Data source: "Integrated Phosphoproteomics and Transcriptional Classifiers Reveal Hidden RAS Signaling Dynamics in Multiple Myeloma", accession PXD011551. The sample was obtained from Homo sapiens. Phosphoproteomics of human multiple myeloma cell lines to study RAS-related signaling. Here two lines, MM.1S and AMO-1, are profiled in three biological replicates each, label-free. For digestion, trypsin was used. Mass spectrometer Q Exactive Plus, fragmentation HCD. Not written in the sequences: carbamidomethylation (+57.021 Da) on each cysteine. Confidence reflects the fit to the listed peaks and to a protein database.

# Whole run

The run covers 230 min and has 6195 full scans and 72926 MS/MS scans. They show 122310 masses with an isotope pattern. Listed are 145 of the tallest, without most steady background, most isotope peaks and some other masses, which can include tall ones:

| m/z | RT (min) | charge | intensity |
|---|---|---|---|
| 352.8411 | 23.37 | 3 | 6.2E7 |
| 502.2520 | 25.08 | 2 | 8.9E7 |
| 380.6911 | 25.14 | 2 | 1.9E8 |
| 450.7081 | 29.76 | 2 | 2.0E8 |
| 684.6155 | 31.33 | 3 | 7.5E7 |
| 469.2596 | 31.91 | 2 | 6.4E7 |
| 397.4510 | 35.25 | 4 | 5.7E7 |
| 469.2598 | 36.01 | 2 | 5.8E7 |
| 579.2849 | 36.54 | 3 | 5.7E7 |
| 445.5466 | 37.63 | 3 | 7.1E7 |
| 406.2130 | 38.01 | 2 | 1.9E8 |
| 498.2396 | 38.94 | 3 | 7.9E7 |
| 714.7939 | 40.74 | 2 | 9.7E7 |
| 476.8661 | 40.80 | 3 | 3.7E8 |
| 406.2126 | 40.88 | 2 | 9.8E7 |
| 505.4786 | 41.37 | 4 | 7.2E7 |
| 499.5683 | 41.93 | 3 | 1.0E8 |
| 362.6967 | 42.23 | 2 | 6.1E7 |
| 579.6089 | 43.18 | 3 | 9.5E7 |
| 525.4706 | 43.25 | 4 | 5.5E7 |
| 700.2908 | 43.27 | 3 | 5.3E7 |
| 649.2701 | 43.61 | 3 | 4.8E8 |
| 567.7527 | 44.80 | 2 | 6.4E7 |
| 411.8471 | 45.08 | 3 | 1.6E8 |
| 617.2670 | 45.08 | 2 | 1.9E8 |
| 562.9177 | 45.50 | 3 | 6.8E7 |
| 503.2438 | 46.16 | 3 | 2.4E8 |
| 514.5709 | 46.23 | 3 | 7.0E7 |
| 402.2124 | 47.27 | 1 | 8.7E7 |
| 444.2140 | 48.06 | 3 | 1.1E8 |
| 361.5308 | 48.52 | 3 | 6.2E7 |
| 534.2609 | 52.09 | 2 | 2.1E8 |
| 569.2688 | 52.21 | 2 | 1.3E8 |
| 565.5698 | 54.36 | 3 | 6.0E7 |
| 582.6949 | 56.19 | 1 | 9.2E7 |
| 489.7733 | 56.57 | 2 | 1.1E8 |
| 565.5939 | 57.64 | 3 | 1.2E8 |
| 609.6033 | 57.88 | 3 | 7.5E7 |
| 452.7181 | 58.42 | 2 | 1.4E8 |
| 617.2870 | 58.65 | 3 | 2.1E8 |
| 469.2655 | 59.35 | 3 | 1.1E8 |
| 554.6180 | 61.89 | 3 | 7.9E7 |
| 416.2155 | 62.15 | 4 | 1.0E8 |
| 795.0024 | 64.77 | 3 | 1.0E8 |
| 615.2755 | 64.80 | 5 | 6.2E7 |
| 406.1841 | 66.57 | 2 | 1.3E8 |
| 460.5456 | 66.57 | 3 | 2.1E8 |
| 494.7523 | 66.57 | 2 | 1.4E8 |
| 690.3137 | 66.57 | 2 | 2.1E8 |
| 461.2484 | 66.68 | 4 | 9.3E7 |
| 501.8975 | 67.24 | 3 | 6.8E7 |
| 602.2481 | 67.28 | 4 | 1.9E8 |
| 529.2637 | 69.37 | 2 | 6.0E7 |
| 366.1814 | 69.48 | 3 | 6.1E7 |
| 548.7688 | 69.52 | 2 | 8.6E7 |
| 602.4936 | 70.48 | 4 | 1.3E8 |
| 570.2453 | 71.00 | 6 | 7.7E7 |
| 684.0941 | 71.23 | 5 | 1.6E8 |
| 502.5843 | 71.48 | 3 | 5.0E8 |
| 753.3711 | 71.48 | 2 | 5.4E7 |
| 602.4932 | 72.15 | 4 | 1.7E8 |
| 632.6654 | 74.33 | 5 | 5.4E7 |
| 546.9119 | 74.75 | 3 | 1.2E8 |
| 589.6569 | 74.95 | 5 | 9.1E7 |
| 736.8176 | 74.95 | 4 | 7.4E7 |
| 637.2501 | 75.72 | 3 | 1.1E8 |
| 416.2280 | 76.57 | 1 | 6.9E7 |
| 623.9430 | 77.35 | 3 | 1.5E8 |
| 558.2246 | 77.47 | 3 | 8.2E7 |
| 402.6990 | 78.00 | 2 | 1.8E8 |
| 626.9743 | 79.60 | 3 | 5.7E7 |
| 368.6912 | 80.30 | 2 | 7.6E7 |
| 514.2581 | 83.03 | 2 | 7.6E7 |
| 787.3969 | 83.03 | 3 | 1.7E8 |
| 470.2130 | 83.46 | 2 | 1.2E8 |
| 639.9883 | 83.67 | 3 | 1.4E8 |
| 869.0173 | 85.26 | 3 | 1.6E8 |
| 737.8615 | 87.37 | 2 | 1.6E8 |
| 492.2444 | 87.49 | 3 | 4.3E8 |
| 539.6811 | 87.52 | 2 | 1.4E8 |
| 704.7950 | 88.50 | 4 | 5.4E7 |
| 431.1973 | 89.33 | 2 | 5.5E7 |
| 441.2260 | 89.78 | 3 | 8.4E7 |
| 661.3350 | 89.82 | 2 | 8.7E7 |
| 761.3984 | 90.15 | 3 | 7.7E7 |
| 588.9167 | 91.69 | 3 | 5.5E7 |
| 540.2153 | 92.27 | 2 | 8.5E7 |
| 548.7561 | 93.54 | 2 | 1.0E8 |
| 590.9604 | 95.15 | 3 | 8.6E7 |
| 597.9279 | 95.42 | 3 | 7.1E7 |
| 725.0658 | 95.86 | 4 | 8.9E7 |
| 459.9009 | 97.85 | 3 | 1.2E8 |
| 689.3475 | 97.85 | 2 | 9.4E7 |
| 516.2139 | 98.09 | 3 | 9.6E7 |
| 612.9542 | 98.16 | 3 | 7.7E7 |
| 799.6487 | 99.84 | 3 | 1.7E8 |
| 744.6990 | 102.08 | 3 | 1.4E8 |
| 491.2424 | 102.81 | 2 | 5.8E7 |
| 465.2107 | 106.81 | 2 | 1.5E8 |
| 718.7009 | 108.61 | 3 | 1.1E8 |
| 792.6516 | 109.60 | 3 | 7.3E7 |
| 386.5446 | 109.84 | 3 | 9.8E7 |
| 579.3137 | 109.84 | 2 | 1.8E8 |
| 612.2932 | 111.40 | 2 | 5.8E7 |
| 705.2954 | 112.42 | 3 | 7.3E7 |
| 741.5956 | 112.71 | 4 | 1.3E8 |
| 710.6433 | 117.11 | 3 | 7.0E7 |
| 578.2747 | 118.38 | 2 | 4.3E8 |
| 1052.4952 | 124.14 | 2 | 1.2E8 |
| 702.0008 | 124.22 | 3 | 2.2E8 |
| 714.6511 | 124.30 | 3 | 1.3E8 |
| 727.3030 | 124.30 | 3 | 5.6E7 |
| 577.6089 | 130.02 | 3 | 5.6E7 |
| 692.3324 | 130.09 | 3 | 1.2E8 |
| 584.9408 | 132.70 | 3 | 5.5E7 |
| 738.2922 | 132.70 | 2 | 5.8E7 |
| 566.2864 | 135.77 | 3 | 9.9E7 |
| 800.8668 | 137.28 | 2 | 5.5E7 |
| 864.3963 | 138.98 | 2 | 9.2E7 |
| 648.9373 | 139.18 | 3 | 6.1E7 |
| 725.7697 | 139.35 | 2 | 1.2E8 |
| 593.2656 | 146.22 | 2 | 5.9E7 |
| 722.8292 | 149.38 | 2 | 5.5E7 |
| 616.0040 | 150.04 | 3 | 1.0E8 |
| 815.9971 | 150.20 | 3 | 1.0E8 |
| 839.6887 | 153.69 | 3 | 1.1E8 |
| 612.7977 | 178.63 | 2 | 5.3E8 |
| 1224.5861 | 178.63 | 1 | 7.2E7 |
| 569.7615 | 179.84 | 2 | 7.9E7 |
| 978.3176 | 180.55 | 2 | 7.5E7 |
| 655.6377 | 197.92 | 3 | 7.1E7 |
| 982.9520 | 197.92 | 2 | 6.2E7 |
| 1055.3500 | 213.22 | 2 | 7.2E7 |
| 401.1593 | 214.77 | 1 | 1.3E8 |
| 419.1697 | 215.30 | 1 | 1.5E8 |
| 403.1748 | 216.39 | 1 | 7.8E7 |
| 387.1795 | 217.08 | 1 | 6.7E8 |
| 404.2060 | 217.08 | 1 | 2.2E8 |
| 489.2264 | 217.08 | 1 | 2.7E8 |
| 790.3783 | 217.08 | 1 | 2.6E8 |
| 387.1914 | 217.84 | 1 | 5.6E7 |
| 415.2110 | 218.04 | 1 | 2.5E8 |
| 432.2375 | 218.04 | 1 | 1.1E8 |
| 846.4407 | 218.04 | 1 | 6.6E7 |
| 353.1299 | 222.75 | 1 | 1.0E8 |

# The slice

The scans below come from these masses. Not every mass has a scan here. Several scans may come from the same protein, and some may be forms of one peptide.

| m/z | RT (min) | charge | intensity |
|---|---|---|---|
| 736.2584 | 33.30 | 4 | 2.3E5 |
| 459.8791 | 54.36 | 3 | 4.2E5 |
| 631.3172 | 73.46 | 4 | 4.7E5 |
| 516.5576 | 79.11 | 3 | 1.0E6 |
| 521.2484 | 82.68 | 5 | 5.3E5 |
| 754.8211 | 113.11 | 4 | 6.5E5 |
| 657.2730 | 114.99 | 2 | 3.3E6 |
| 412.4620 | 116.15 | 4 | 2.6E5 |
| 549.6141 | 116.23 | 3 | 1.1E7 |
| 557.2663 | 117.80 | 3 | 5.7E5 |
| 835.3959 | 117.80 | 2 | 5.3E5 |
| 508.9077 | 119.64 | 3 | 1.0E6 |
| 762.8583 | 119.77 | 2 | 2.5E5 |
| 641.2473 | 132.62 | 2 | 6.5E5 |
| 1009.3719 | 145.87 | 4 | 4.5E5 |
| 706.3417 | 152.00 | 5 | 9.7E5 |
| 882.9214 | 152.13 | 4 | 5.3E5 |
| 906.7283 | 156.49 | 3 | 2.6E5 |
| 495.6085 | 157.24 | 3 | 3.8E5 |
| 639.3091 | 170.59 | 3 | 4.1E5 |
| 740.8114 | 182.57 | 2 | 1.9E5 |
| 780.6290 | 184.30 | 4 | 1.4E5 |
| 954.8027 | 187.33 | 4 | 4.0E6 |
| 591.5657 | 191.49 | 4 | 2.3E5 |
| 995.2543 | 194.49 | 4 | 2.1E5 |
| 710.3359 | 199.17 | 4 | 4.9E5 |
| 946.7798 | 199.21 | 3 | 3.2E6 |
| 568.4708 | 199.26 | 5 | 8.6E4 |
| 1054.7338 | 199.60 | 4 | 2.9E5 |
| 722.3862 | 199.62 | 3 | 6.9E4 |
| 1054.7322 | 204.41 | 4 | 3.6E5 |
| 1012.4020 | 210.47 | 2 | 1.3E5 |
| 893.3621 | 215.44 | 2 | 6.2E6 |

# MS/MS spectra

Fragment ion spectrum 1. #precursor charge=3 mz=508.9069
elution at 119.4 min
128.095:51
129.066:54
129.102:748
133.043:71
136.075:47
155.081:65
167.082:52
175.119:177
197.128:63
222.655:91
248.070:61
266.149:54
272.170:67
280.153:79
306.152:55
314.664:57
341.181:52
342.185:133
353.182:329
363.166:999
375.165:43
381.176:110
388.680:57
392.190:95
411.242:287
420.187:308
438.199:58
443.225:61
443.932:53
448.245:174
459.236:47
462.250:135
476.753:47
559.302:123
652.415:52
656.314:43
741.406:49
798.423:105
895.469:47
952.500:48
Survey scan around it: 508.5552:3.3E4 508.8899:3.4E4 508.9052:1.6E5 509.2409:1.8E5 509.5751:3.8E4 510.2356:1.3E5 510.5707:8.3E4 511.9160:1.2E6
Assignment: VKCSGPGLS(ph)PGMVR
Reliability: 0.99
Not ruled out: none found
From: Filamin-A (FLNA, P21333)
Peak identities: imm(C(cam)) = 133.04, y1 = 175.12, y5²⁺ = 280.15, b6-H2O²⁺ = 306.15, y6-H3PO4²⁺ = 314.66, y9-H3PO4²⁺ = 448.25, y4 = 462.25, y10-H3PO4²⁺ = 476.75, y5 = 559.30, y7-H3PO4 = 741.41, y8-H3PO4 = 798.42, y9-H3PO4 = 895.47, y10-H3PO4 = 952.50

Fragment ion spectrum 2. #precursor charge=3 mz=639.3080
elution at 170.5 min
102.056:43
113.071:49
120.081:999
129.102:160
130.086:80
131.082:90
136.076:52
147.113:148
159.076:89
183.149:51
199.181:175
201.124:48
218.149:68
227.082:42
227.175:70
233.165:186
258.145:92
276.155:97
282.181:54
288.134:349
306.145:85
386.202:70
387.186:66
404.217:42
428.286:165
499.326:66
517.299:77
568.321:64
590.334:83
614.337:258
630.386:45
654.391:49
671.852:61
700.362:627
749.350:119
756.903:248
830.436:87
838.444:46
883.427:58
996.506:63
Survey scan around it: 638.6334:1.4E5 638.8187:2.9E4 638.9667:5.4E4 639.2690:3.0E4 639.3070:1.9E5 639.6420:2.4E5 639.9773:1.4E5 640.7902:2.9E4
Assignment: GTFLGDS(ph)GSREVLLQEK
Reliability: 0.60
Not ruled out: GTFLGDSGS(ph)REVLLQEK (confidence 0.40)
The fragments leave the site open.
From: Isoform 3 of G-protein coupled receptor family C group 5 member D (GPRC5D, Q9NZD1-3)
Peak identities (first sequence): imm(E) = 102.06, imm(F) = 120.08, y1-H2O = 129.10, y1-NH3 = 130.09, a2 = 131.08, y1 = 147.11, b2 = 159.08, int(LL-CO) = 199.18, int(LL) = 227.18, y2-H2O = 258.15, y2 = 276.16, b3-H2O = 288.13, b3 = 306.15, y3-H2O = 386.20, y3-NH3 = 387.19, y3 = 404.22, y4 = 517.30, y11-H3PO4²⁺ = 614.34, y5 = 630.39, y12-H3PO4²⁺ = 671.85, y13-H3PO4²⁺ = 700.36, y13²⁺ = 749.35, y14-H3PO4²⁺ = 756.90, y15-H3PO4²⁺ = 830.44

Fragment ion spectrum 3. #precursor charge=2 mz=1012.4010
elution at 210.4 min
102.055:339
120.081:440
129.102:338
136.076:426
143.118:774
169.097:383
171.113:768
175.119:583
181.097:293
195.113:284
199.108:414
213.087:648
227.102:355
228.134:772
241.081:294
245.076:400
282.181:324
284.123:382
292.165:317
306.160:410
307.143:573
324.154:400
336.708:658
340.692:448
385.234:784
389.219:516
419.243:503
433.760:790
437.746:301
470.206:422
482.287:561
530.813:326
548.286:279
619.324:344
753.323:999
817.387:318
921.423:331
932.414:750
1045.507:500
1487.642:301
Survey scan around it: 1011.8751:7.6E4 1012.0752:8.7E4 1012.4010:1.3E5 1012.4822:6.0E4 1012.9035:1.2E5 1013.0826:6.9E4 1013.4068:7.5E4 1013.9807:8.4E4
Assignment: GIGLDES(ph)ELDS(ph)EAELMR
Reliability: 0.99
Not ruled out: none found
From: Trimethylguanosine synthase (TGS1, Q96RS0)
Peak identities: imm(E) = 102.06, a2 = 143.12, b2 = 171.11, y1 = 175.12, b3 = 228.13, y2 = 306.16, y3 = 419.24, y4 = 548.29, y5 = 619.32, y7-H3PO4 = 817.39, y8-H3PO4 = 932.41, y9-H3PO4 = 1045.51

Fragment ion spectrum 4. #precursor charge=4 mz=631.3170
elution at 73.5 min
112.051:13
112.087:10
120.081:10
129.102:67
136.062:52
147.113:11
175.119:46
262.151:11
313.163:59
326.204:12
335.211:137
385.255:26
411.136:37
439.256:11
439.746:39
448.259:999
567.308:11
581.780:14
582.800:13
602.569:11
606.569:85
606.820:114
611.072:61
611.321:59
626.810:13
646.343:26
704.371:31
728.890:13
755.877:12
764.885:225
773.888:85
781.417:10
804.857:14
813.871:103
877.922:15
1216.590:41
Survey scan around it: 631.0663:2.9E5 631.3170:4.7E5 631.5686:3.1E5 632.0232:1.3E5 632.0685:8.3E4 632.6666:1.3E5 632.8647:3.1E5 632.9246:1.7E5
Assignment: SRS(ph)PITTNHRPSPDPEQRPLR via the M+1 peak
Reliability: 0.75
Not ruled out: S(ph)RSPITTNHRPSPDPEQRPLR via the M+1 peak (confidence 0.15)
The fragments leave the site open.
From: Transcription factor ETV6 (ETV6, P41212)
Peak identities (first sequence): imm(R-NH3) = 112.09, y1 = 175.12, b5-H3PO4²⁺ = 262.15, b3-H3PO4 = 313.16, y5²⁺ = 335.21, y3 = 385.26, b3 = 411.14, y7-H2O²⁺ = 439.26, y7-NH3²⁺ = 439.75, y7²⁺ = 448.26, p-H3PO4⁴⁺ = 606.57, p-H3PO4⁴⁺ M+1 = 606.82, p-NH3⁴⁺ = 626.81, y11²⁺ = 646.34, y18³⁺ = 704.37, b14-H3PO4²⁺ = 764.89, b14²⁺ = 813.87

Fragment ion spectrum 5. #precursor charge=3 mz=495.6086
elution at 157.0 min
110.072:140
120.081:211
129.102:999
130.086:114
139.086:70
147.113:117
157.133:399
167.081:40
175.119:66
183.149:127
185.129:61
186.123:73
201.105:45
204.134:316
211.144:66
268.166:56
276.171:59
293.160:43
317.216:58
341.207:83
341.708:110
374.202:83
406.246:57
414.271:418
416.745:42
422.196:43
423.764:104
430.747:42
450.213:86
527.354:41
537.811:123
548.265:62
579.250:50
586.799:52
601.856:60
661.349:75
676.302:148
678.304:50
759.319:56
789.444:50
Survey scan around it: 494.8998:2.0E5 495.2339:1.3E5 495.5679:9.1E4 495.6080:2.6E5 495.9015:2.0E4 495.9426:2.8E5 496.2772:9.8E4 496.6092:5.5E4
Assignment: ALKPMHS(ph)LIPLGK
Reliability: 0.99
Not ruled out: none found
From: Lipopolysaccharide-responsive and beige-like anchor protein (LRBA, P50851)
Peak identities: imm(H) = 110.07, y1-H2O = 129.10, y1-NH3 = 130.09, y1 = 147.11, a2 = 157.13, int(IP-CO) = 183.15, b2 = 185.13, y2-H2O = 186.12, y2 = 204.13, int(IP) = 211.14, int(PLG) = 268.17, y3 = 317.22, b7-H3PO4²⁺ = 374.20, y4 = 414.27, y8-H3PO4²⁺ = 423.76, b8-H3PO4²⁺ = 430.75, y5 = 527.35, y10-H3PO4²⁺ = 537.81, y10²⁺ = 586.80, y11-H3PO4²⁺ = 601.86, b6-NH3 = 661.35

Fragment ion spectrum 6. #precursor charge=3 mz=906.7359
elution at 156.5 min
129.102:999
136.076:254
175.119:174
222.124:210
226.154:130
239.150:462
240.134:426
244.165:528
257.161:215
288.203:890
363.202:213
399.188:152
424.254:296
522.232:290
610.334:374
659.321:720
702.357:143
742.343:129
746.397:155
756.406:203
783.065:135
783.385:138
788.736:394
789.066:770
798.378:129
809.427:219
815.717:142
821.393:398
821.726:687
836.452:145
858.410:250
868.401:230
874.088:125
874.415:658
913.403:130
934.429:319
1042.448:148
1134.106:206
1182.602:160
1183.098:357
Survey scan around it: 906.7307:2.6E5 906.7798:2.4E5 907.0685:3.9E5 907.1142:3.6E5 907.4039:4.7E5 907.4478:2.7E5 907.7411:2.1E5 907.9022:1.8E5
Assignment: YRSS(ph)PTVYNSPTDKEDYMTDLR
Reliability: 0.30
Not ruled out: YRSSPTVY(ph)NSPTDKEDYMTDLR (confidence 0.25); YRSSPTVYNS(ph)PTDKEDYMTDLR (confidence 0.25); YRSSPT(ph)VYNSPTDKEDYMTDLR (confidence 0.05)
The fragments leave the site open.
From: Transmembrane protein 209 (TMEM209, Q96SK2)
Peak identities (first sequence): imm(Y) = 136.08, y1 = 175.12, y2 = 288.20, y12²⁺ = 742.34, y6 = 798.38, y7 = 913.40, y8 = 1042.45

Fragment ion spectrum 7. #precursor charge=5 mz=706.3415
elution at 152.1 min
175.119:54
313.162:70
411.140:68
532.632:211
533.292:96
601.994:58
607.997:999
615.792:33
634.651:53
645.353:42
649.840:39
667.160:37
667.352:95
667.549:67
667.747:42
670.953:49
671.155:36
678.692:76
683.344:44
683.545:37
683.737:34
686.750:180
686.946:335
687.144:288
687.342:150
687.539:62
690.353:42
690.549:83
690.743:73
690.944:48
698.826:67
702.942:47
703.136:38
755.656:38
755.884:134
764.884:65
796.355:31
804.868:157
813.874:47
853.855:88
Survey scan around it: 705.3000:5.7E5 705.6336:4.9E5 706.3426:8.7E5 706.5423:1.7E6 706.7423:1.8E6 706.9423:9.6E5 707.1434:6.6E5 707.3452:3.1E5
Assignment: SRS(ph)PITTNHRPSPDPEQRPLRS(ph)PLDNMIR
Reliability: 0.25
Not ruled out: SRS(ph)PITTNHRPS(ph)PDPEQRPLRSPLDNMIR (confidence 0.25)
The fragments leave the site open.
From: Transcription factor ETV6 (ETV6, P41212), if the peptide is right
Peak identities (first sequence): y1 = 175.12, b3-H3PO4 = 313.16, b3 = 411.14, y4 = 533.29, b10²⁺ = 615.79, y15³⁺ = 634.65, p-H3PO4⁵⁺ = 686.75, p-H3PO4⁵⁺ M+1 = 686.95, p-H3PO4⁵⁺ M+2 = 687.14, y11-H2O²⁺ = 687.34, b12-H2O²⁺ = 698.83, p-NH3⁵⁺ = 702.94, p-NH3⁵⁺ M+1 = 703.14, b14-H3PO4²⁺ = 764.88, b14-H2O²⁺ = 804.87, b14²⁺ = 813.87

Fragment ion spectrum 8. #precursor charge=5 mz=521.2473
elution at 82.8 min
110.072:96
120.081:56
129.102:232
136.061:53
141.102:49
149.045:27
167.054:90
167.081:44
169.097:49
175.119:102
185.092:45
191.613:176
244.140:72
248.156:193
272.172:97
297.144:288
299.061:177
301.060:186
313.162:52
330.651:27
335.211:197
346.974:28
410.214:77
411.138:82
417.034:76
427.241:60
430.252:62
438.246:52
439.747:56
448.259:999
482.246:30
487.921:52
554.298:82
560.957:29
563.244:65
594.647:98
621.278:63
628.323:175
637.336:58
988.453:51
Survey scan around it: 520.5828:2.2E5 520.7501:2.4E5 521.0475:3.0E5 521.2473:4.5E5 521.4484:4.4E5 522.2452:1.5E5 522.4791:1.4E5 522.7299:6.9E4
Assignment: SRS(ph)PITTNHRPS(ph)PDPEQRPLR via the M+1 peak
Reliability: 0.85
Not ruled out: none found
From: Transcription factor ETV6 (ETV6, P41212)
Peak identities: imm(H) = 110.07, y1 = 175.12, b2 = 244.14, b3-H3PO4 = 313.16, y5²⁺ = 335.21, b4-H3PO4 = 410.21, b3 = 411.14, y7-NH3²⁺ = 439.75, y7²⁺ = 448.26, y9²⁺ = 554.30, b5 = 621.28, y11-H3PO4²⁺ = 637.34

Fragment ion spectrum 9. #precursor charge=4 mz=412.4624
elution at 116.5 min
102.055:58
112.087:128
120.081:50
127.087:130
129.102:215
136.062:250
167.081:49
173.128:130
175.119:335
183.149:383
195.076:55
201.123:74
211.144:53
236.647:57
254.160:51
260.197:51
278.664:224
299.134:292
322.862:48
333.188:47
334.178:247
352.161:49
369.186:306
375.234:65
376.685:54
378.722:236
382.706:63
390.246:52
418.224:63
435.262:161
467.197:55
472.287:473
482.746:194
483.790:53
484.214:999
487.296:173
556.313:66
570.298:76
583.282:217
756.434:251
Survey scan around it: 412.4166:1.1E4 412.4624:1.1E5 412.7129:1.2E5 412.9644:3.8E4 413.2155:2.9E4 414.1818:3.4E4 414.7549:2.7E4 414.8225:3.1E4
Assignment: RPDDVPLSLS(ph)PSKR
Reliability: 0.98
Not ruled out: none found
From: Leucine-rich repeat and WD repeat-containing protein 1 (LRWD1, Q9UFC0)
Peak identities: imm(R-NH3) = 112.09, int(LS-CO) = 173.13, y1 = 175.12, int(PL-CO) = 183.15, int(LS) = 201.12, int(PL) = 211.14, b2 = 254.16, y5-H3PO4²⁺ = 278.66, b3-NH3 = 352.16, b3 = 369.19, y7-H3PO4²⁺ = 378.72, y3 = 390.25, y8-H3PO4²⁺ = 435.26, y9-H3PO4²⁺ = 483.79, b4 = 484.21, y4 = 487.30, y5-H3PO4 = 556.31, b5 = 583.28, y7-H3PO4 = 756.43

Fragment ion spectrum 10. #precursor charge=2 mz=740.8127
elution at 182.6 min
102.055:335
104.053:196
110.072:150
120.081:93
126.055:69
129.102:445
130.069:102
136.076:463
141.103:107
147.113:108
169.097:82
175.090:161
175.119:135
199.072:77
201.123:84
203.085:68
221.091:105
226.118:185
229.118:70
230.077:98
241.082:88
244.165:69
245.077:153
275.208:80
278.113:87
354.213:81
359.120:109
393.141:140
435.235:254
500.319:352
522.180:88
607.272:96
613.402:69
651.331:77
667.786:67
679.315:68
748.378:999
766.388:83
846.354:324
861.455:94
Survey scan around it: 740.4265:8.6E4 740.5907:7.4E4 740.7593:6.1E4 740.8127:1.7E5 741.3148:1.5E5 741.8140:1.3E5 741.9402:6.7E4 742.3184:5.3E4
Assignment: YGGDEIPFS(ph)PYR
Reliability: 0.95
Not ruled out: none found
From: Filamin-A (FLNA, P21333)
Peak identities: imm(E) = 102.06, imm(F) = 120.08, imm(Y) = 136.08, y1 = 175.12, b2-H2O = 203.09, b2 = 221.09, int(GGD) = 230.08, int(DE) = 245.08, b3 = 278.11, int(GGDE) = 359.12, b4 = 393.14, y3 = 435.24, b5 = 522.18, y5-H3PO4 = 651.33, y6-H3PO4 = 748.38, y6 = 846.35, y7-H3PO4 = 861.46

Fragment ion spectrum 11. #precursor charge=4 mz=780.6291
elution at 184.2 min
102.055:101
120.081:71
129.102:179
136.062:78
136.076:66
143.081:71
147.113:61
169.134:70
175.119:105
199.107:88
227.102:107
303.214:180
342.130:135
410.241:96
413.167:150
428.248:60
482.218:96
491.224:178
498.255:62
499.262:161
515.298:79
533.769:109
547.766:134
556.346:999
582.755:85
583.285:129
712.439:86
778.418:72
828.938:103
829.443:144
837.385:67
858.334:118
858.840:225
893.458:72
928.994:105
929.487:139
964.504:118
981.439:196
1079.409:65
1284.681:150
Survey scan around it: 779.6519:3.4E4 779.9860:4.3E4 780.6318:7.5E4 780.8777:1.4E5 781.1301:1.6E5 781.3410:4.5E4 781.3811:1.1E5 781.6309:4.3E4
Assignment: VDRQPS(ph)GDSGLAAETSAISQDLEGVPPSKK
Reliability: 0.80
Not ruled out: VDRQPSGDS(ph)GLAAETSAISQDLEGVPPSKK (confidence 0.10)
The fragments leave the site open.
From: B-cell CLL/lymphoma 7 protein family member A (BCL7A, Q4VC05)
Peak identities (first sequence): imm(E) = 102.06, y1-H2O = 129.10, int(AA) = 143.08, y1 = 147.11, int(PPSK) = 410.24, b10-H3PO4²⁺ = 491.22, b4 = 499.26, b11-H3PO4²⁺ = 547.77, y5 = 556.35, b12-H3PO4²⁺ = 583.29, y7 = 712.44, y15²⁺ = 778.42, y16²⁺ = 828.94, y16²⁺ M+1 = 829.44, b8-H3PO4 = 837.39, y17²⁺ = 893.46, y18²⁺ = 928.99, y19²⁺ = 964.50, b10-H3PO4 = 981.44, b10 = 1079.41, y12 = 1284.68

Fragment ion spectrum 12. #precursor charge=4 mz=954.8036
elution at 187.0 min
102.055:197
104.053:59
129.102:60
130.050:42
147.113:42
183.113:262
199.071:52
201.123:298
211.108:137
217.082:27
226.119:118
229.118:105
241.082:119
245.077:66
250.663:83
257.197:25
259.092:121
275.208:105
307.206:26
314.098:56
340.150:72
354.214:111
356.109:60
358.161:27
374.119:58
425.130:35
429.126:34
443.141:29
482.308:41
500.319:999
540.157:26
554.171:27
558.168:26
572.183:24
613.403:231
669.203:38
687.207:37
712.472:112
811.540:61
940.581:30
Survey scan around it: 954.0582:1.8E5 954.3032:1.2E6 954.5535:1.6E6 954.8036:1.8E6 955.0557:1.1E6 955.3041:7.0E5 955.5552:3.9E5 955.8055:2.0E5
Assignment: no peptide assigned

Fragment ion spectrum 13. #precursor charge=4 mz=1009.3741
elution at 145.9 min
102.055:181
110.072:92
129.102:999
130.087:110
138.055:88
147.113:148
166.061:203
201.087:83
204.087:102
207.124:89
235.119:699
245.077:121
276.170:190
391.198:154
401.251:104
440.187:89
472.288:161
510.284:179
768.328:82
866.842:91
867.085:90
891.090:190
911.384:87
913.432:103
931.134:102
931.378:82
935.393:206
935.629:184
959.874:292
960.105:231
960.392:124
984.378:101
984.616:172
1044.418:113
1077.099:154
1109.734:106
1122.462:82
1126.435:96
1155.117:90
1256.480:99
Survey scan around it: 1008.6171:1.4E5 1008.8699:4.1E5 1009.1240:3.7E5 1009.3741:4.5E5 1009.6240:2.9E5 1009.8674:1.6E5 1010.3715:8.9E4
Assignment: none found

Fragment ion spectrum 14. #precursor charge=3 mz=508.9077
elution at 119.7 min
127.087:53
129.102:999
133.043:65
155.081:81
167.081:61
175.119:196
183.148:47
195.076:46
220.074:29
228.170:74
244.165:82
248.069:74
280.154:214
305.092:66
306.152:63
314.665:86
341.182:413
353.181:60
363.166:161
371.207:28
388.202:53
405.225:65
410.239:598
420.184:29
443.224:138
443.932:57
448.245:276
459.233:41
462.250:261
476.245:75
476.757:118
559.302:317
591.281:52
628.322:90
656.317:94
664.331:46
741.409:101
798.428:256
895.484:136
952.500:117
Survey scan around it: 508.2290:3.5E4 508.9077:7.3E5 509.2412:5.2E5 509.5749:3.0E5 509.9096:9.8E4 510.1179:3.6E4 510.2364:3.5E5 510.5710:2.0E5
The same precursor as scan 1 and at about the same time. Recurring here: scan 1's y1, y4, y5 and y5²⁺.
Assignment: VKCSGPGLS(ph)PGMVR
Reliability: 0.99
Not ruled out: none found
From: Filamin-A (FLNA, P21333)
Peak identities: int(GP-CO) = 127.09, imm(C(cam)) = 133.04, int(GP) = 155.08, y1 = 175.12, int(CS-CO) = 220.07, b2 = 228.17, int(CS) = 248.07, y5²⁺ = 280.15, int(CSG) = 305.09, b6-H2O²⁺ = 306.15, y6-H3PO4²⁺ = 314.67, y7-H3PO4²⁺ = 371.21, b3 = 388.20, y3 = 405.23, y9-H3PO4²⁺ = 448.25, y4 = 462.25, p-H3PO4³⁺ = 476.25, y10-H3PO4²⁺ = 476.76, y5 = 559.30, y6-H3PO4 = 628.32, y13-H3PO4²⁺ = 664.33, y7-H3PO4 = 741.41, y8-H3PO4 = 798.43, y9-H3PO4 = 895.48, y10-H3PO4 = 952.50

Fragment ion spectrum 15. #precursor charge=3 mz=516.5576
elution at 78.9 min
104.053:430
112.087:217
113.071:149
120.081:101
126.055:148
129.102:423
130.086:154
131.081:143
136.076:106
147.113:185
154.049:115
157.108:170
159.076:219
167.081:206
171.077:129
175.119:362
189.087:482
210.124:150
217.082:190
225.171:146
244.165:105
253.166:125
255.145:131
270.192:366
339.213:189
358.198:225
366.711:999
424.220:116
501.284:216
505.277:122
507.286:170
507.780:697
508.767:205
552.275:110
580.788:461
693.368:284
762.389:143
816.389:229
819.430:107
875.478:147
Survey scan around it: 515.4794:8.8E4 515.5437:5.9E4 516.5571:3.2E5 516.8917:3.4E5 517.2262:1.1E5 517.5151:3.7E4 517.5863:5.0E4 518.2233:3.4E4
Assignment: TGMGSGS(ph)AGKEGGPFK
Reliability: 0.65
Not ruled out: TGMGS(ph)GSAGKEGGPFK (confidence 0.25)
The fragments leave the site open.
From: C2 domain-containing protein 5 (C2CD5, Q86YS7)
Peak identities (first sequence): imm(M) = 104.05, imm(F) = 120.08, y1-H2O = 129.10, y1-NH3 = 130.09, a2 = 131.08, y1 = 147.11, b2 = 159.08, y5 = 505.28, y11-H3PO4²⁺ = 508.77, y12-H3PO4²⁺ = 552.28, y13-H3PO4²⁺ = 580.79, y8 = 819.43

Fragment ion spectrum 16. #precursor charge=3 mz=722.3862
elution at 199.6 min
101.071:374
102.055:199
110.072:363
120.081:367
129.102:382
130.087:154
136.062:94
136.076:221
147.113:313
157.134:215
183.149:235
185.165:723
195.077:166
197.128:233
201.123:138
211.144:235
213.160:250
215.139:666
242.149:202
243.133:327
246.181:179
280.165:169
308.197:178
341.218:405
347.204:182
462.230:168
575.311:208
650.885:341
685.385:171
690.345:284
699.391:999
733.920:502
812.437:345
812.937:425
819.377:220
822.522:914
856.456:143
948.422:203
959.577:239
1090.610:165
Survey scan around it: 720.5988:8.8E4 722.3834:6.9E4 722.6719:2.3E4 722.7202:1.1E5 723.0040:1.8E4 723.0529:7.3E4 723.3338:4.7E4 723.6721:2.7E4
Assignment: VIQLM(ox)PS(ph)PIMHPLILNPR
Reliability: 0.90
Not ruled out: none found
From: Transcription factor ETV6 (ETV6, P41212)
Peak identities: imm(Q) = 101.07, imm(H) = 110.07, a2 = 185.17, b2 = 213.16, b3 = 341.22, y11²⁺ = 650.89, y12-H3PO4²⁺ = 685.39, y13-H3PO4²⁺ = 733.92, y7 = 822.52, y8 = 959.58, y9 = 1090.61

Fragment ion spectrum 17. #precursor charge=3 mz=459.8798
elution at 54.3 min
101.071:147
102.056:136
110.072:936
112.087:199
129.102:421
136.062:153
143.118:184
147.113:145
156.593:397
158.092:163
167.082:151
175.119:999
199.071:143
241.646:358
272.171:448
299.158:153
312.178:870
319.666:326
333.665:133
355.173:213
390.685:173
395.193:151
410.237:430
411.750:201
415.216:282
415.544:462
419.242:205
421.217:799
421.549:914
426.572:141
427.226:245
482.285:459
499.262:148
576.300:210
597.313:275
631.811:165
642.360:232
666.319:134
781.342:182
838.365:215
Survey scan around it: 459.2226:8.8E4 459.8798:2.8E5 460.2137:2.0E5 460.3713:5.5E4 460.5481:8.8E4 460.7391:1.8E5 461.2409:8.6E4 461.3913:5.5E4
Assignment: QSRLS(ph)EDGLHR
Reliability: 0.90
Not ruled out: QS(ph)RLSEDGLHR (confidence 0.05)
The fragments leave the site open.
From: Transcription factor ETV6 (ETV6, P41212)
Peak identities (first sequence): a1 = 101.07, imm(E) = 102.06, imm(H) = 110.07, imm(R-NH3) = 112.09, y2²⁺ = 156.59, y1-NH3 = 158.09, y1 = 175.12, b2-NH3 = 199.07, y4²⁺ = 241.65, y5²⁺ = 299.16, y2 = 312.18, b3-NH3 = 355.17, p-H3PO4³⁺ = 427.23, y4 = 482.29, y10-H3PO4²⁺ = 576.30, y5 = 597.31

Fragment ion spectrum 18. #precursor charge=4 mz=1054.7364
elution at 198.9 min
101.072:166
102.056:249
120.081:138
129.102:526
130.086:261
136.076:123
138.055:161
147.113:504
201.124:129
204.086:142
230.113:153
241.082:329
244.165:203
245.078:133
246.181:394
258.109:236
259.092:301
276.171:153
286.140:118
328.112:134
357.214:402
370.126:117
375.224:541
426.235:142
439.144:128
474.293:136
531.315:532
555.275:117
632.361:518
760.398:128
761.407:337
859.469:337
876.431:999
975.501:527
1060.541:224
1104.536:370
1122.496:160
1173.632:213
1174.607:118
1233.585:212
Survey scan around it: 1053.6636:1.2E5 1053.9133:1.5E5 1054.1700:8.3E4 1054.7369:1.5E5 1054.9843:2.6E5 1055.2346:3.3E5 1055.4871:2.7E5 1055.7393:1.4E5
Assignment: FKVQGEAVSNIQENTQT(ph)PTVQEESEEEEVDETGVEVK
Reliability: 0.35
Not ruled out: FKVQGEAVSNIQENTQTPTVQEES(ph)EEEEVDETGVEVK (confidence 0.35); FKVQGEAVSNIQENTQTPT(ph)VQEESEEEEVDETGVEVK (confidence 0.15); FKVQGEAVSNIQENT(ph)QTPTVQEESEEEEVDETGVEVK (confidence 0.10)
The fragments leave the site open.
From: Nascent polypeptide-associated complex subunit alpha (NACA, Q13765)
Peak identities (first sequence): imm(Q) = 101.07, imm(E) = 102.06, imm(F) = 120.08, y1-H2O = 129.10, y1-NH3 = 130.09, y1 = 147.11, int(TV) = 201.12, int(TQ) = 230.11, int(EE-H2O) = 241.08, int(DE) = 245.08, y2 = 246.18, int(QE) = 258.11, int(EE) = 259.09, b2 = 276.17, int(GVE) = 286.14, y3-H2O = 357.21, y3 = 375.22, int(PTVQ) = 426.24, y4 = 474.29, y5 = 531.32, int(PTVQE) = 555.28, y6 = 632.36, b7 = 760.40, y7 = 761.41, b8 = 859.47, y8 = 876.43, y9 = 975.50, b10 = 1060.54, y10 = 1104.54, b11 = 1173.63, y11 = 1233.59

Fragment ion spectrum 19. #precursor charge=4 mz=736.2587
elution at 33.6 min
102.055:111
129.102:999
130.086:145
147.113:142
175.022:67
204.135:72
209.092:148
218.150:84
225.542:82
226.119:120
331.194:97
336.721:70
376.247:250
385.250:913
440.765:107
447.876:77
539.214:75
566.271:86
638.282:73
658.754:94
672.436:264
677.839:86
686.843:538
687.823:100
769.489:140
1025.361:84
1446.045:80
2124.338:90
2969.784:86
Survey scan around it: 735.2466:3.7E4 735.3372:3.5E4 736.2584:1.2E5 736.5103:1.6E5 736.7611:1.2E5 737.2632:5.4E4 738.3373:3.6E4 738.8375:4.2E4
Assignment: no peptide assigned

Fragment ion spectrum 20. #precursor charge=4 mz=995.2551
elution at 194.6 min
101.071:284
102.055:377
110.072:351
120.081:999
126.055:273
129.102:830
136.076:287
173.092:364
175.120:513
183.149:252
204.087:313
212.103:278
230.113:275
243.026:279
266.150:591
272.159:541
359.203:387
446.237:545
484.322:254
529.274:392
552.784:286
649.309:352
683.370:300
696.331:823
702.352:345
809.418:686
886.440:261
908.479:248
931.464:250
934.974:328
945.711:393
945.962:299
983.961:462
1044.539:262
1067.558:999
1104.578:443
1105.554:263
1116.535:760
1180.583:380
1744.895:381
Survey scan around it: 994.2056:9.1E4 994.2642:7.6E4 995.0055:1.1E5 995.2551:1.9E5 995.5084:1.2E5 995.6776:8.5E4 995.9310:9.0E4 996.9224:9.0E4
Assignment: TAVVQTTPPHDLAATQIPPAPPS(ph)PSIQGQSVLSYSPSR via the M+2 peak
Reliability: 0.65
Not ruled out: TAVVQTTPPHDLAATQIPPAPPSPS(ph)IQGQSVLSYSPSR via the M+2 peak (confidence 0.20)
The fragments leave the site open.
From: Transmembrane protein 209 (TMEM209, Q96SK2)
Peak identities (first sequence): imm(Q) = 101.07, imm(H) = 110.07, imm(Y) = 136.08, b2 = 173.09, y1 = 175.12, int(QT-H2O) = 212.10, int(QT) = 230.11, int(PPA) = 266.15, b3 = 272.16, y3 = 359.20, y4 = 446.24, b7-H2O = 683.37, y6 = 696.33, y7 = 809.42, y17-H3PO4²⁺ = 886.44, y8 = 908.48, y18-H3PO4²⁺ = 934.97, y18²⁺ = 983.96, y21-H3PO4²⁺ = 1067.56, y10-H2O = 1105.55, y21²⁺ = 1116.54, y11 = 1180.58, b17 = 1744.90

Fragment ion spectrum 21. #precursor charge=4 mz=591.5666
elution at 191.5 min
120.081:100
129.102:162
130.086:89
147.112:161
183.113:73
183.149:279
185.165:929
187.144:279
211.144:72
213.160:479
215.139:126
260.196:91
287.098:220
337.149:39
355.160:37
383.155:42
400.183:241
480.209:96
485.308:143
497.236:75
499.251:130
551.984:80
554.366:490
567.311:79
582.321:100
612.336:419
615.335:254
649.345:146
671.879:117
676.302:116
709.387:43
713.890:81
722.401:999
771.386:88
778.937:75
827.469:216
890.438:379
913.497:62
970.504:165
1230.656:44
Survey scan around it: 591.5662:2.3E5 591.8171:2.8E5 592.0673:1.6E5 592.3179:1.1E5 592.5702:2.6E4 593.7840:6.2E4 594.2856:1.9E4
Assignment: unknown

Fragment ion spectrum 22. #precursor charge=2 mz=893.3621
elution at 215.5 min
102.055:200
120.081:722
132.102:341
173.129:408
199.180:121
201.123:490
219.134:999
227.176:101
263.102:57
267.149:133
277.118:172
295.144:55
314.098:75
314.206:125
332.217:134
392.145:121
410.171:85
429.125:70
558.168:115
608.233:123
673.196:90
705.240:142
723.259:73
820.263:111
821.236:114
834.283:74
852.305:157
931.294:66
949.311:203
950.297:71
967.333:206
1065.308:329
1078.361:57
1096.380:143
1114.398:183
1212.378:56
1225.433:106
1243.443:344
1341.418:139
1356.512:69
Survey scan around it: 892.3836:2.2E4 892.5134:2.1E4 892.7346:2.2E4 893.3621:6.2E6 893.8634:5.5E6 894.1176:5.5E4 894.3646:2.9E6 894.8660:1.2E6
Assignment: FFDS(ph)EDEDFEILSL
Reliability: 0.99
Not ruled out: none found
From: Cysteine protease ATG4B (ATG4B, Q9Y4P1)
Peak identities: imm(E) = 102.06, imm(F) = 120.08, y1 = 132.10, int(IL-CO) = 199.18, y2-H2O = 201.12, y2 = 219.13, int(IL) = 227.18, int(FD) = 263.10, a2 = 267.15, int(FE) = 277.12, b2 = 295.14, y3-H2O = 314.21, y3 = 332.22, int(EDF) = 392.15, b3 = 410.17, b5-H3PO4 = 608.23, b6-H3PO4 = 723.26, b6 = 821.24, b7-H3PO4 = 852.31, b8-H3PO4 = 967.33, b8 = 1065.31, b9-H3PO4 = 1114.40, b9 = 1212.38, b10-H3PO4 = 1243.44, b10 = 1341.42

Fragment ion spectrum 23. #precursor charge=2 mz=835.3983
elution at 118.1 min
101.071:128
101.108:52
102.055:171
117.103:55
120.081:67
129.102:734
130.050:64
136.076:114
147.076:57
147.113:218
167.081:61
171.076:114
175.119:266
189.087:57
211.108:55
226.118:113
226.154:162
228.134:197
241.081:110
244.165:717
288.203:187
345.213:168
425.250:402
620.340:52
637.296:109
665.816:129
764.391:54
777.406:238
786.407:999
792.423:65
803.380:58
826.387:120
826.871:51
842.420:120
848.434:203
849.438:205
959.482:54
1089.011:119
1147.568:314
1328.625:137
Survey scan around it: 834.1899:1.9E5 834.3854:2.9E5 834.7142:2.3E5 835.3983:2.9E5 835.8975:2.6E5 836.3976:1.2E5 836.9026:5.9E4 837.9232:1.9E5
Assignment: KLNS(ph)PEETAFQTPK
Reliability: 0.99
Not ruled out: none found
From: Nucleoporin NDC1 (NDC1, Q9BTX1)
Peak identities: imm(Q) = 101.07, a1 = 101.11, imm(E) = 102.06, imm(F) = 120.08, y1-H2O = 129.10, y1 = 147.11, y2-H2O = 226.15, int(LN) = 228.13, y2 = 244.17, y3 = 345.21, b4-H3PO4 = 425.25, y5 = 620.34, y12-H3PO4²⁺ = 665.82, p-H3PO4²⁺ = 786.41, y7 = 792.42, p-H2O²⁺ = 826.39, y10 = 1147.57

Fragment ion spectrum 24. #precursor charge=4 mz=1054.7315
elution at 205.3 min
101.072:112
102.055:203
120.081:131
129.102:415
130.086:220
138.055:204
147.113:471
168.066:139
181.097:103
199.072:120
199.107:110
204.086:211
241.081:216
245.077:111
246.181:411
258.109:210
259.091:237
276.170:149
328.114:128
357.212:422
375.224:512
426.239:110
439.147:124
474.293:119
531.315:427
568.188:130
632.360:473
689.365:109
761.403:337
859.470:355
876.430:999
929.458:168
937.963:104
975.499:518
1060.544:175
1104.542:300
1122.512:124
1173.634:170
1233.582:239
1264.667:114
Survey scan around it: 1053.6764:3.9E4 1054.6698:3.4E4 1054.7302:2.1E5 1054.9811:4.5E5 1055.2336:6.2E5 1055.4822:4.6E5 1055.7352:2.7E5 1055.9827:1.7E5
Assignment: FKVQGEAVSNIQENTQTPTVQEES(ph)EEEEVDETGVEVK
Reliability: 0.50
Not ruled out: FKVQGEAVSNIQENTQTPT(ph)VQEESEEEEVDETGVEVK (confidence 0.20); FKVQGEAVSNIQENTQT(ph)PTVQEESEEEEVDETGVEVK (confidence 0.10)
The fragments leave the site open.
From: Nascent polypeptide-associated complex subunit alpha (NACA, Q13765)
Peak identities (first sequence): imm(Q) = 101.07, imm(E) = 102.06, imm(F) = 120.08, y1-H2O = 129.10, y1-NH3 = 130.09, y1 = 147.11, int(TP-H2O) = 181.10, int(TP) = 199.11, int(EE-H2O) = 241.08, int(DE) = 245.08, y2 = 246.18, int(QE) = 258.11, int(EE) = 259.09, b2 = 276.17, y3-H2O = 357.21, y3 = 375.22, y4 = 474.29, y5 = 531.32, y6 = 632.36, b6 = 689.37, y7 = 761.40, b8 = 859.47, y8 = 876.43, b17²⁺ = 937.96, y9 = 975.50, b10 = 1060.54, y10 = 1104.54, y20-H3PO4²⁺ = 1122.51, b11 = 1173.63, y11 = 1233.58

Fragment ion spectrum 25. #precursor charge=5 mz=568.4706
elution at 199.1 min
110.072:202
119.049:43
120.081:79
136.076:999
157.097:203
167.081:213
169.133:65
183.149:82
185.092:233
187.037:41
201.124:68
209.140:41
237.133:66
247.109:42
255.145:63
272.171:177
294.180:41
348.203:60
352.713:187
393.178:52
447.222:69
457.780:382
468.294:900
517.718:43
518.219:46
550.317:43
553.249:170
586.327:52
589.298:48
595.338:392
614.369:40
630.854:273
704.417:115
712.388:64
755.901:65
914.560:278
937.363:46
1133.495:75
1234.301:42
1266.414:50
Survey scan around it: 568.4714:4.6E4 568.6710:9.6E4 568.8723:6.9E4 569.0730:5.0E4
Assignment: ISYT(ph)PPES(ph)PVPSYASSTPLHVPVPR
Reliability: 0.95
Not ruled out: none found
From: Transcription factor ETV6 (ETV6, P41212)
Peak identities: imm(H) = 110.07, imm(Y) = 136.08, int(PS-CO) = 157.10, int(PS-H2O) = 167.08, int(PS) = 185.09, b2 = 201.12, int(HV-CO) = 209.14, int(HV) = 237.13, y2-NH3 = 255.15, y2 = 272.17, int(PVP) = 294.18, int(PLH) = 348.20, y6²⁺ = 352.71, b4-H3PO4 = 447.22, y8²⁺ = 457.78, y4 = 468.29, y11-H2O²⁺ = 586.33, y11²⁺ = 595.34, y12²⁺ = 630.85, y6 = 704.42, y13²⁺ = 712.39, y14²⁺ = 755.90, y8 = 914.56, b8-H3PO4 = 937.36, b10-H3PO4 = 1133.50

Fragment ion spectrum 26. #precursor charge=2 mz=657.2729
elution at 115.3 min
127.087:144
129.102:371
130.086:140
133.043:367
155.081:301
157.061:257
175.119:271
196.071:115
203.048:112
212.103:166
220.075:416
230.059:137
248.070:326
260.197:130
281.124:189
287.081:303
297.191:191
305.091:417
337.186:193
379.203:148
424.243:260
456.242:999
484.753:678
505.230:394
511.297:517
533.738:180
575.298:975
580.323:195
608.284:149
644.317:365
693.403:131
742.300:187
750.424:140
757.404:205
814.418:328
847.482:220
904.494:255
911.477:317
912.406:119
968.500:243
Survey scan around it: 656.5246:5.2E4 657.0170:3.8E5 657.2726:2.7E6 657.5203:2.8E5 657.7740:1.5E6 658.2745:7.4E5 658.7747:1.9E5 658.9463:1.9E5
Assignment: CSGPGLS(ph)PGM(ox)VR
Reliability: 0.99
Not ruled out: none found
From: Filamin-A (FLNA, P21333)
Peak identities: int(GP-CO) = 127.09, a1 = 133.04, int(GP) = 155.08, y1 = 175.12, int(GPG) = 212.10, a2 = 220.08, b2-H2O = 230.06, b2 = 248.07, b3-H2O = 287.08, b3 = 305.09, y7-H3PO4²⁺ = 379.20, y9-H3PO4²⁺ = 456.24, y10-H3PO4²⁺ = 484.75, y9²⁺ = 505.23, y5-CH4SO = 511.30, y10²⁺ = 533.74, y5 = 575.30, p-H3PO4²⁺ = 608.28, y6-H3PO4 = 644.32, y6 = 742.30, y7-H3PO4 = 757.40, y8-H3PO4 = 814.42, y9-H3PO4 = 911.48, y8 = 912.41, y10-H3PO4 = 968.50

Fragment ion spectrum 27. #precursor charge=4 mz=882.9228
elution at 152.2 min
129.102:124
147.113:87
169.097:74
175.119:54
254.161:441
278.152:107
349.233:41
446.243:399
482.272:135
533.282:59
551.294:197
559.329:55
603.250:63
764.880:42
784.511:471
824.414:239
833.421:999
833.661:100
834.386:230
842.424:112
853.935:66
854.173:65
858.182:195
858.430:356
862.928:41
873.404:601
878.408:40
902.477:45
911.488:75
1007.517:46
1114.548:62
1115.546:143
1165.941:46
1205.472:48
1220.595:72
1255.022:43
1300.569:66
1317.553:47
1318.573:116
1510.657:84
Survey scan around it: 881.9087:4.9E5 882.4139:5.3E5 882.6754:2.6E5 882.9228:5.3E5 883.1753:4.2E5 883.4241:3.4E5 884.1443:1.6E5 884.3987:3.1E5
Assignment: SRS(ph)PITTNHRPS(ph)PDPEQRPLRSPLDNMIR via the M+1 peak
Reliability: 0.15
Not ruled out: S(ph)RS(ph)PITTNHRPSPDPEQRPLRSPLDNMIR via the M+1 peak (confidence 0.05); SRS(ph)PITTNHRPSPDPEQRPLRS(ph)PLDNMIR via the M+1 peak (confidence 0.05)
The fragments leave the site open.
From: Transcription factor ETV6 (ETV6, P41212), if the peptide is right
Peak identities (first sequence): y1 = 175.12, y4 = 533.28, y9²⁺ = 551.29, p-H3PO4⁴⁺ = 858.18, p-H3PO4⁴⁺ M+1 = 858.43, p-NH3⁴⁺ = 878.41, y15-H2O²⁺ = 902.48, y15²⁺ = 911.49

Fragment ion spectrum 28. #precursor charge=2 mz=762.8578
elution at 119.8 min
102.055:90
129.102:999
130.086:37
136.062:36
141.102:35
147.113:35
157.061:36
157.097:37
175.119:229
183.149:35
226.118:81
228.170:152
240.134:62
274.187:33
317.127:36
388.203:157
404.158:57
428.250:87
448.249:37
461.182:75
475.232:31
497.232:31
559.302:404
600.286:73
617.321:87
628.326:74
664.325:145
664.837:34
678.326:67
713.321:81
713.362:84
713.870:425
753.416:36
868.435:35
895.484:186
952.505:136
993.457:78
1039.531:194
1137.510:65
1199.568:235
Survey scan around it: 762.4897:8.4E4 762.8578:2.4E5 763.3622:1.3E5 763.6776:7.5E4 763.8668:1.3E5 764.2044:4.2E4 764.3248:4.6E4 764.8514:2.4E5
The same neutral mass as scan 14, in a different charge state and at about the same time. Shared peaks include that scan's b2, b3, y1 and y5.
Assignment: VKCSGPGLS(ph)PGMVR
Reliability: 0.99
Not ruled out: none found
From: Filamin-A (FLNA, P21333)
Peak identities: y1 = 175.12, b2 = 228.17, y2 = 274.19, b3 = 388.20, y9-H3PO4²⁺ = 448.25, b4 = 475.23, y9²⁺ = 497.23, y5 = 559.30, y12-H3PO4²⁺ = 600.29, y6-H3PO4 = 628.33, y13²⁺ = 713.32, p-H3PO4²⁺ = 713.87, b9-H3PO4 = 868.44, y9-H3PO4 = 895.48, y10-H3PO4 = 952.51, y9 = 993.46, y11-H3PO4 = 1039.53, y11 = 1137.51, y12-H3PO4 = 1199.57

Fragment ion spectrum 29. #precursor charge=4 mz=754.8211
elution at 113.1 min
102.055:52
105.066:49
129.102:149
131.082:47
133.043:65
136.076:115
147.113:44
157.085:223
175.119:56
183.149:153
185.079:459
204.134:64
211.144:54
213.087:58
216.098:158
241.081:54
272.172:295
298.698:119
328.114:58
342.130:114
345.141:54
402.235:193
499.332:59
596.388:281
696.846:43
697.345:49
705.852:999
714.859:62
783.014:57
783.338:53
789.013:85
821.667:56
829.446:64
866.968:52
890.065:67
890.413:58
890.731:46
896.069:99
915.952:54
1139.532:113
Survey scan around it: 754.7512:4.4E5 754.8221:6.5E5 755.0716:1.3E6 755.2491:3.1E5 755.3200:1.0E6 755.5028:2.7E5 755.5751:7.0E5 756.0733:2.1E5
Assignment: no reliable match

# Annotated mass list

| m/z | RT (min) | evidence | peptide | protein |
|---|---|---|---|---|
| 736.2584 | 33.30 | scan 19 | unlabelled | - |
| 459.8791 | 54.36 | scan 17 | QSRLS(ph)EDGLHR (site uncertain) | ETV6 |
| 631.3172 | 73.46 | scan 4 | SRS(ph)PITTNHRPSPDPEQRPLR via the M+1 peak (site uncertain) | ETV6 |
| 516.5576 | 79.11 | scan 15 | TGMGSGS(ph)AGKEGGPFK (site uncertain) | C2CD5 |
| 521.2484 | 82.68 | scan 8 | SRS(ph)PITTNHRPS(ph)PDPEQRPLR via the M+1 peak | ETV6 |
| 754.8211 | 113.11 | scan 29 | unlabelled | - |
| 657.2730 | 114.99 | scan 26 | CSGPGLS(ph)PGM(ox)VR | FLNA |
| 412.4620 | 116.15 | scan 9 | RPDDVPLSLS(ph)PSKR | LRWD1 |
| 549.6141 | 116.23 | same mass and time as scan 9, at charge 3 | RPDDVPLSLS(ph)PSKR | LRWD1 |
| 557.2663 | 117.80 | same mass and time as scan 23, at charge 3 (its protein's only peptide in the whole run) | KLNS(ph)PEETAFQTPK | NDC1 (rests on one peptide) |
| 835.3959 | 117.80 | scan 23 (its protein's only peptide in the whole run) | KLNS(ph)PEETAFQTPK | NDC1 (rests on one peptide) |
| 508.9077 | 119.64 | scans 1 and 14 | VKCSGPGLS(ph)PGMVR | FLNA |
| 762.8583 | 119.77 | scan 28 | VKCSGPGLS(ph)PGMVR | FLNA |
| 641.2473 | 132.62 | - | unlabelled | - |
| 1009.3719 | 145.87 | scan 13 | unlabelled | - |
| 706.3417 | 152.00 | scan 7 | SRS(ph)PITTNHRPSPDPEQRPLRS(ph)PLDNMIR (only a guess) | ETV6, if the peptide is right |
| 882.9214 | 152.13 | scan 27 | SRS(ph)PITTNHRPS(ph)PDPEQRPLRSPLDNMIR via the M+1 peak (only a guess) | ETV6, if the peptide is right |
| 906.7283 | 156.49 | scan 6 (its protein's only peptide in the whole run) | YRSS(ph)PTVYNSPTDKEDYMTDLR (site uncertain) | TMEM209 (rests on one peptide) |
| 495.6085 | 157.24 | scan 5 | ALKPMHS(ph)LIPLGK | LRBA |
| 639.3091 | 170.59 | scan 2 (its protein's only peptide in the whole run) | GTFLGDS(ph)GSREVLLQEK (site uncertain) | GPRC5D (rests on one peptide) |
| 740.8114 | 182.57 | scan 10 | YGGDEIPFS(ph)PYR | FLNA |
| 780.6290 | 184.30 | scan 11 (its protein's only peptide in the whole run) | VDRQPS(ph)GDSGLAAETSAISQDLEGVPPSKK (site uncertain) | BCL7A (rests on one peptide) |
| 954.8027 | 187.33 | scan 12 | unlabelled | - |
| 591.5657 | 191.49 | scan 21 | unlabelled | - |
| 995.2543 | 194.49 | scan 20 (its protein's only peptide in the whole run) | TAVVQTTPPHDLAATQIPPAPPS(ph)PSIQGQSVLSYSPSR via the M+2 peak (site uncertain) | TMEM209 (rests on one peptide) |
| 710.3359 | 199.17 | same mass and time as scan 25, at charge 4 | ISYT(ph)PPES(ph)PVPSYASSTPLHVPVPR | ETV6 |
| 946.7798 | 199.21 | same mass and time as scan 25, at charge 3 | ISYT(ph)PPES(ph)PVPSYASSTPLHVPVPR | ETV6 |
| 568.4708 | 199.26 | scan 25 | ISYT(ph)PPES(ph)PVPSYASSTPLHVPVPR | ETV6 |
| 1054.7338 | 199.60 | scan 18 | FKVQGEAVSNIQENTQT(ph)PTVQEESEEEEVDETGVEVK (site uncertain) | NACA |
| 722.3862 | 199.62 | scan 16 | VIQLM(ox)PS(ph)PIMHPLILNPR | ETV6 |
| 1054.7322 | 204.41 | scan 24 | FKVQGEAVSNIQENTQTPTVQEES(ph)EEEEVDETGVEVK (site uncertain) | NACA |
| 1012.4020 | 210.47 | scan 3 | GIGLDES(ph)ELDS(ph)EAELMR | TGS1 |
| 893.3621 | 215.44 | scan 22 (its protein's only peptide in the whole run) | FFDS(ph)EDEDFEILSL | ATG4B (rests on one peptide) |

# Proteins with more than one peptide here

- Scans 1, 10, 14, 26 and 28: 3 peptides of Filamin-A (FLNA, P21333). These scans cover residues 1451-1464 and 1622-1633 of its 2647 residues.
- Scans 4, 8, 16, 17 and 25: 4 peptides of Transcription factor ETV6 (ETV6, P41212). These scans cover residues 15-39, 182-202, 265-282 and 289-299 of its 452 residues. Scans 7 and 27 may belong here too.
- Scans 6 and 20: 2 peptides of Transmembrane protein 209 (TMEM209, Q96SK2). These scans cover residues 109-146 and 219-240 of its 561 residues.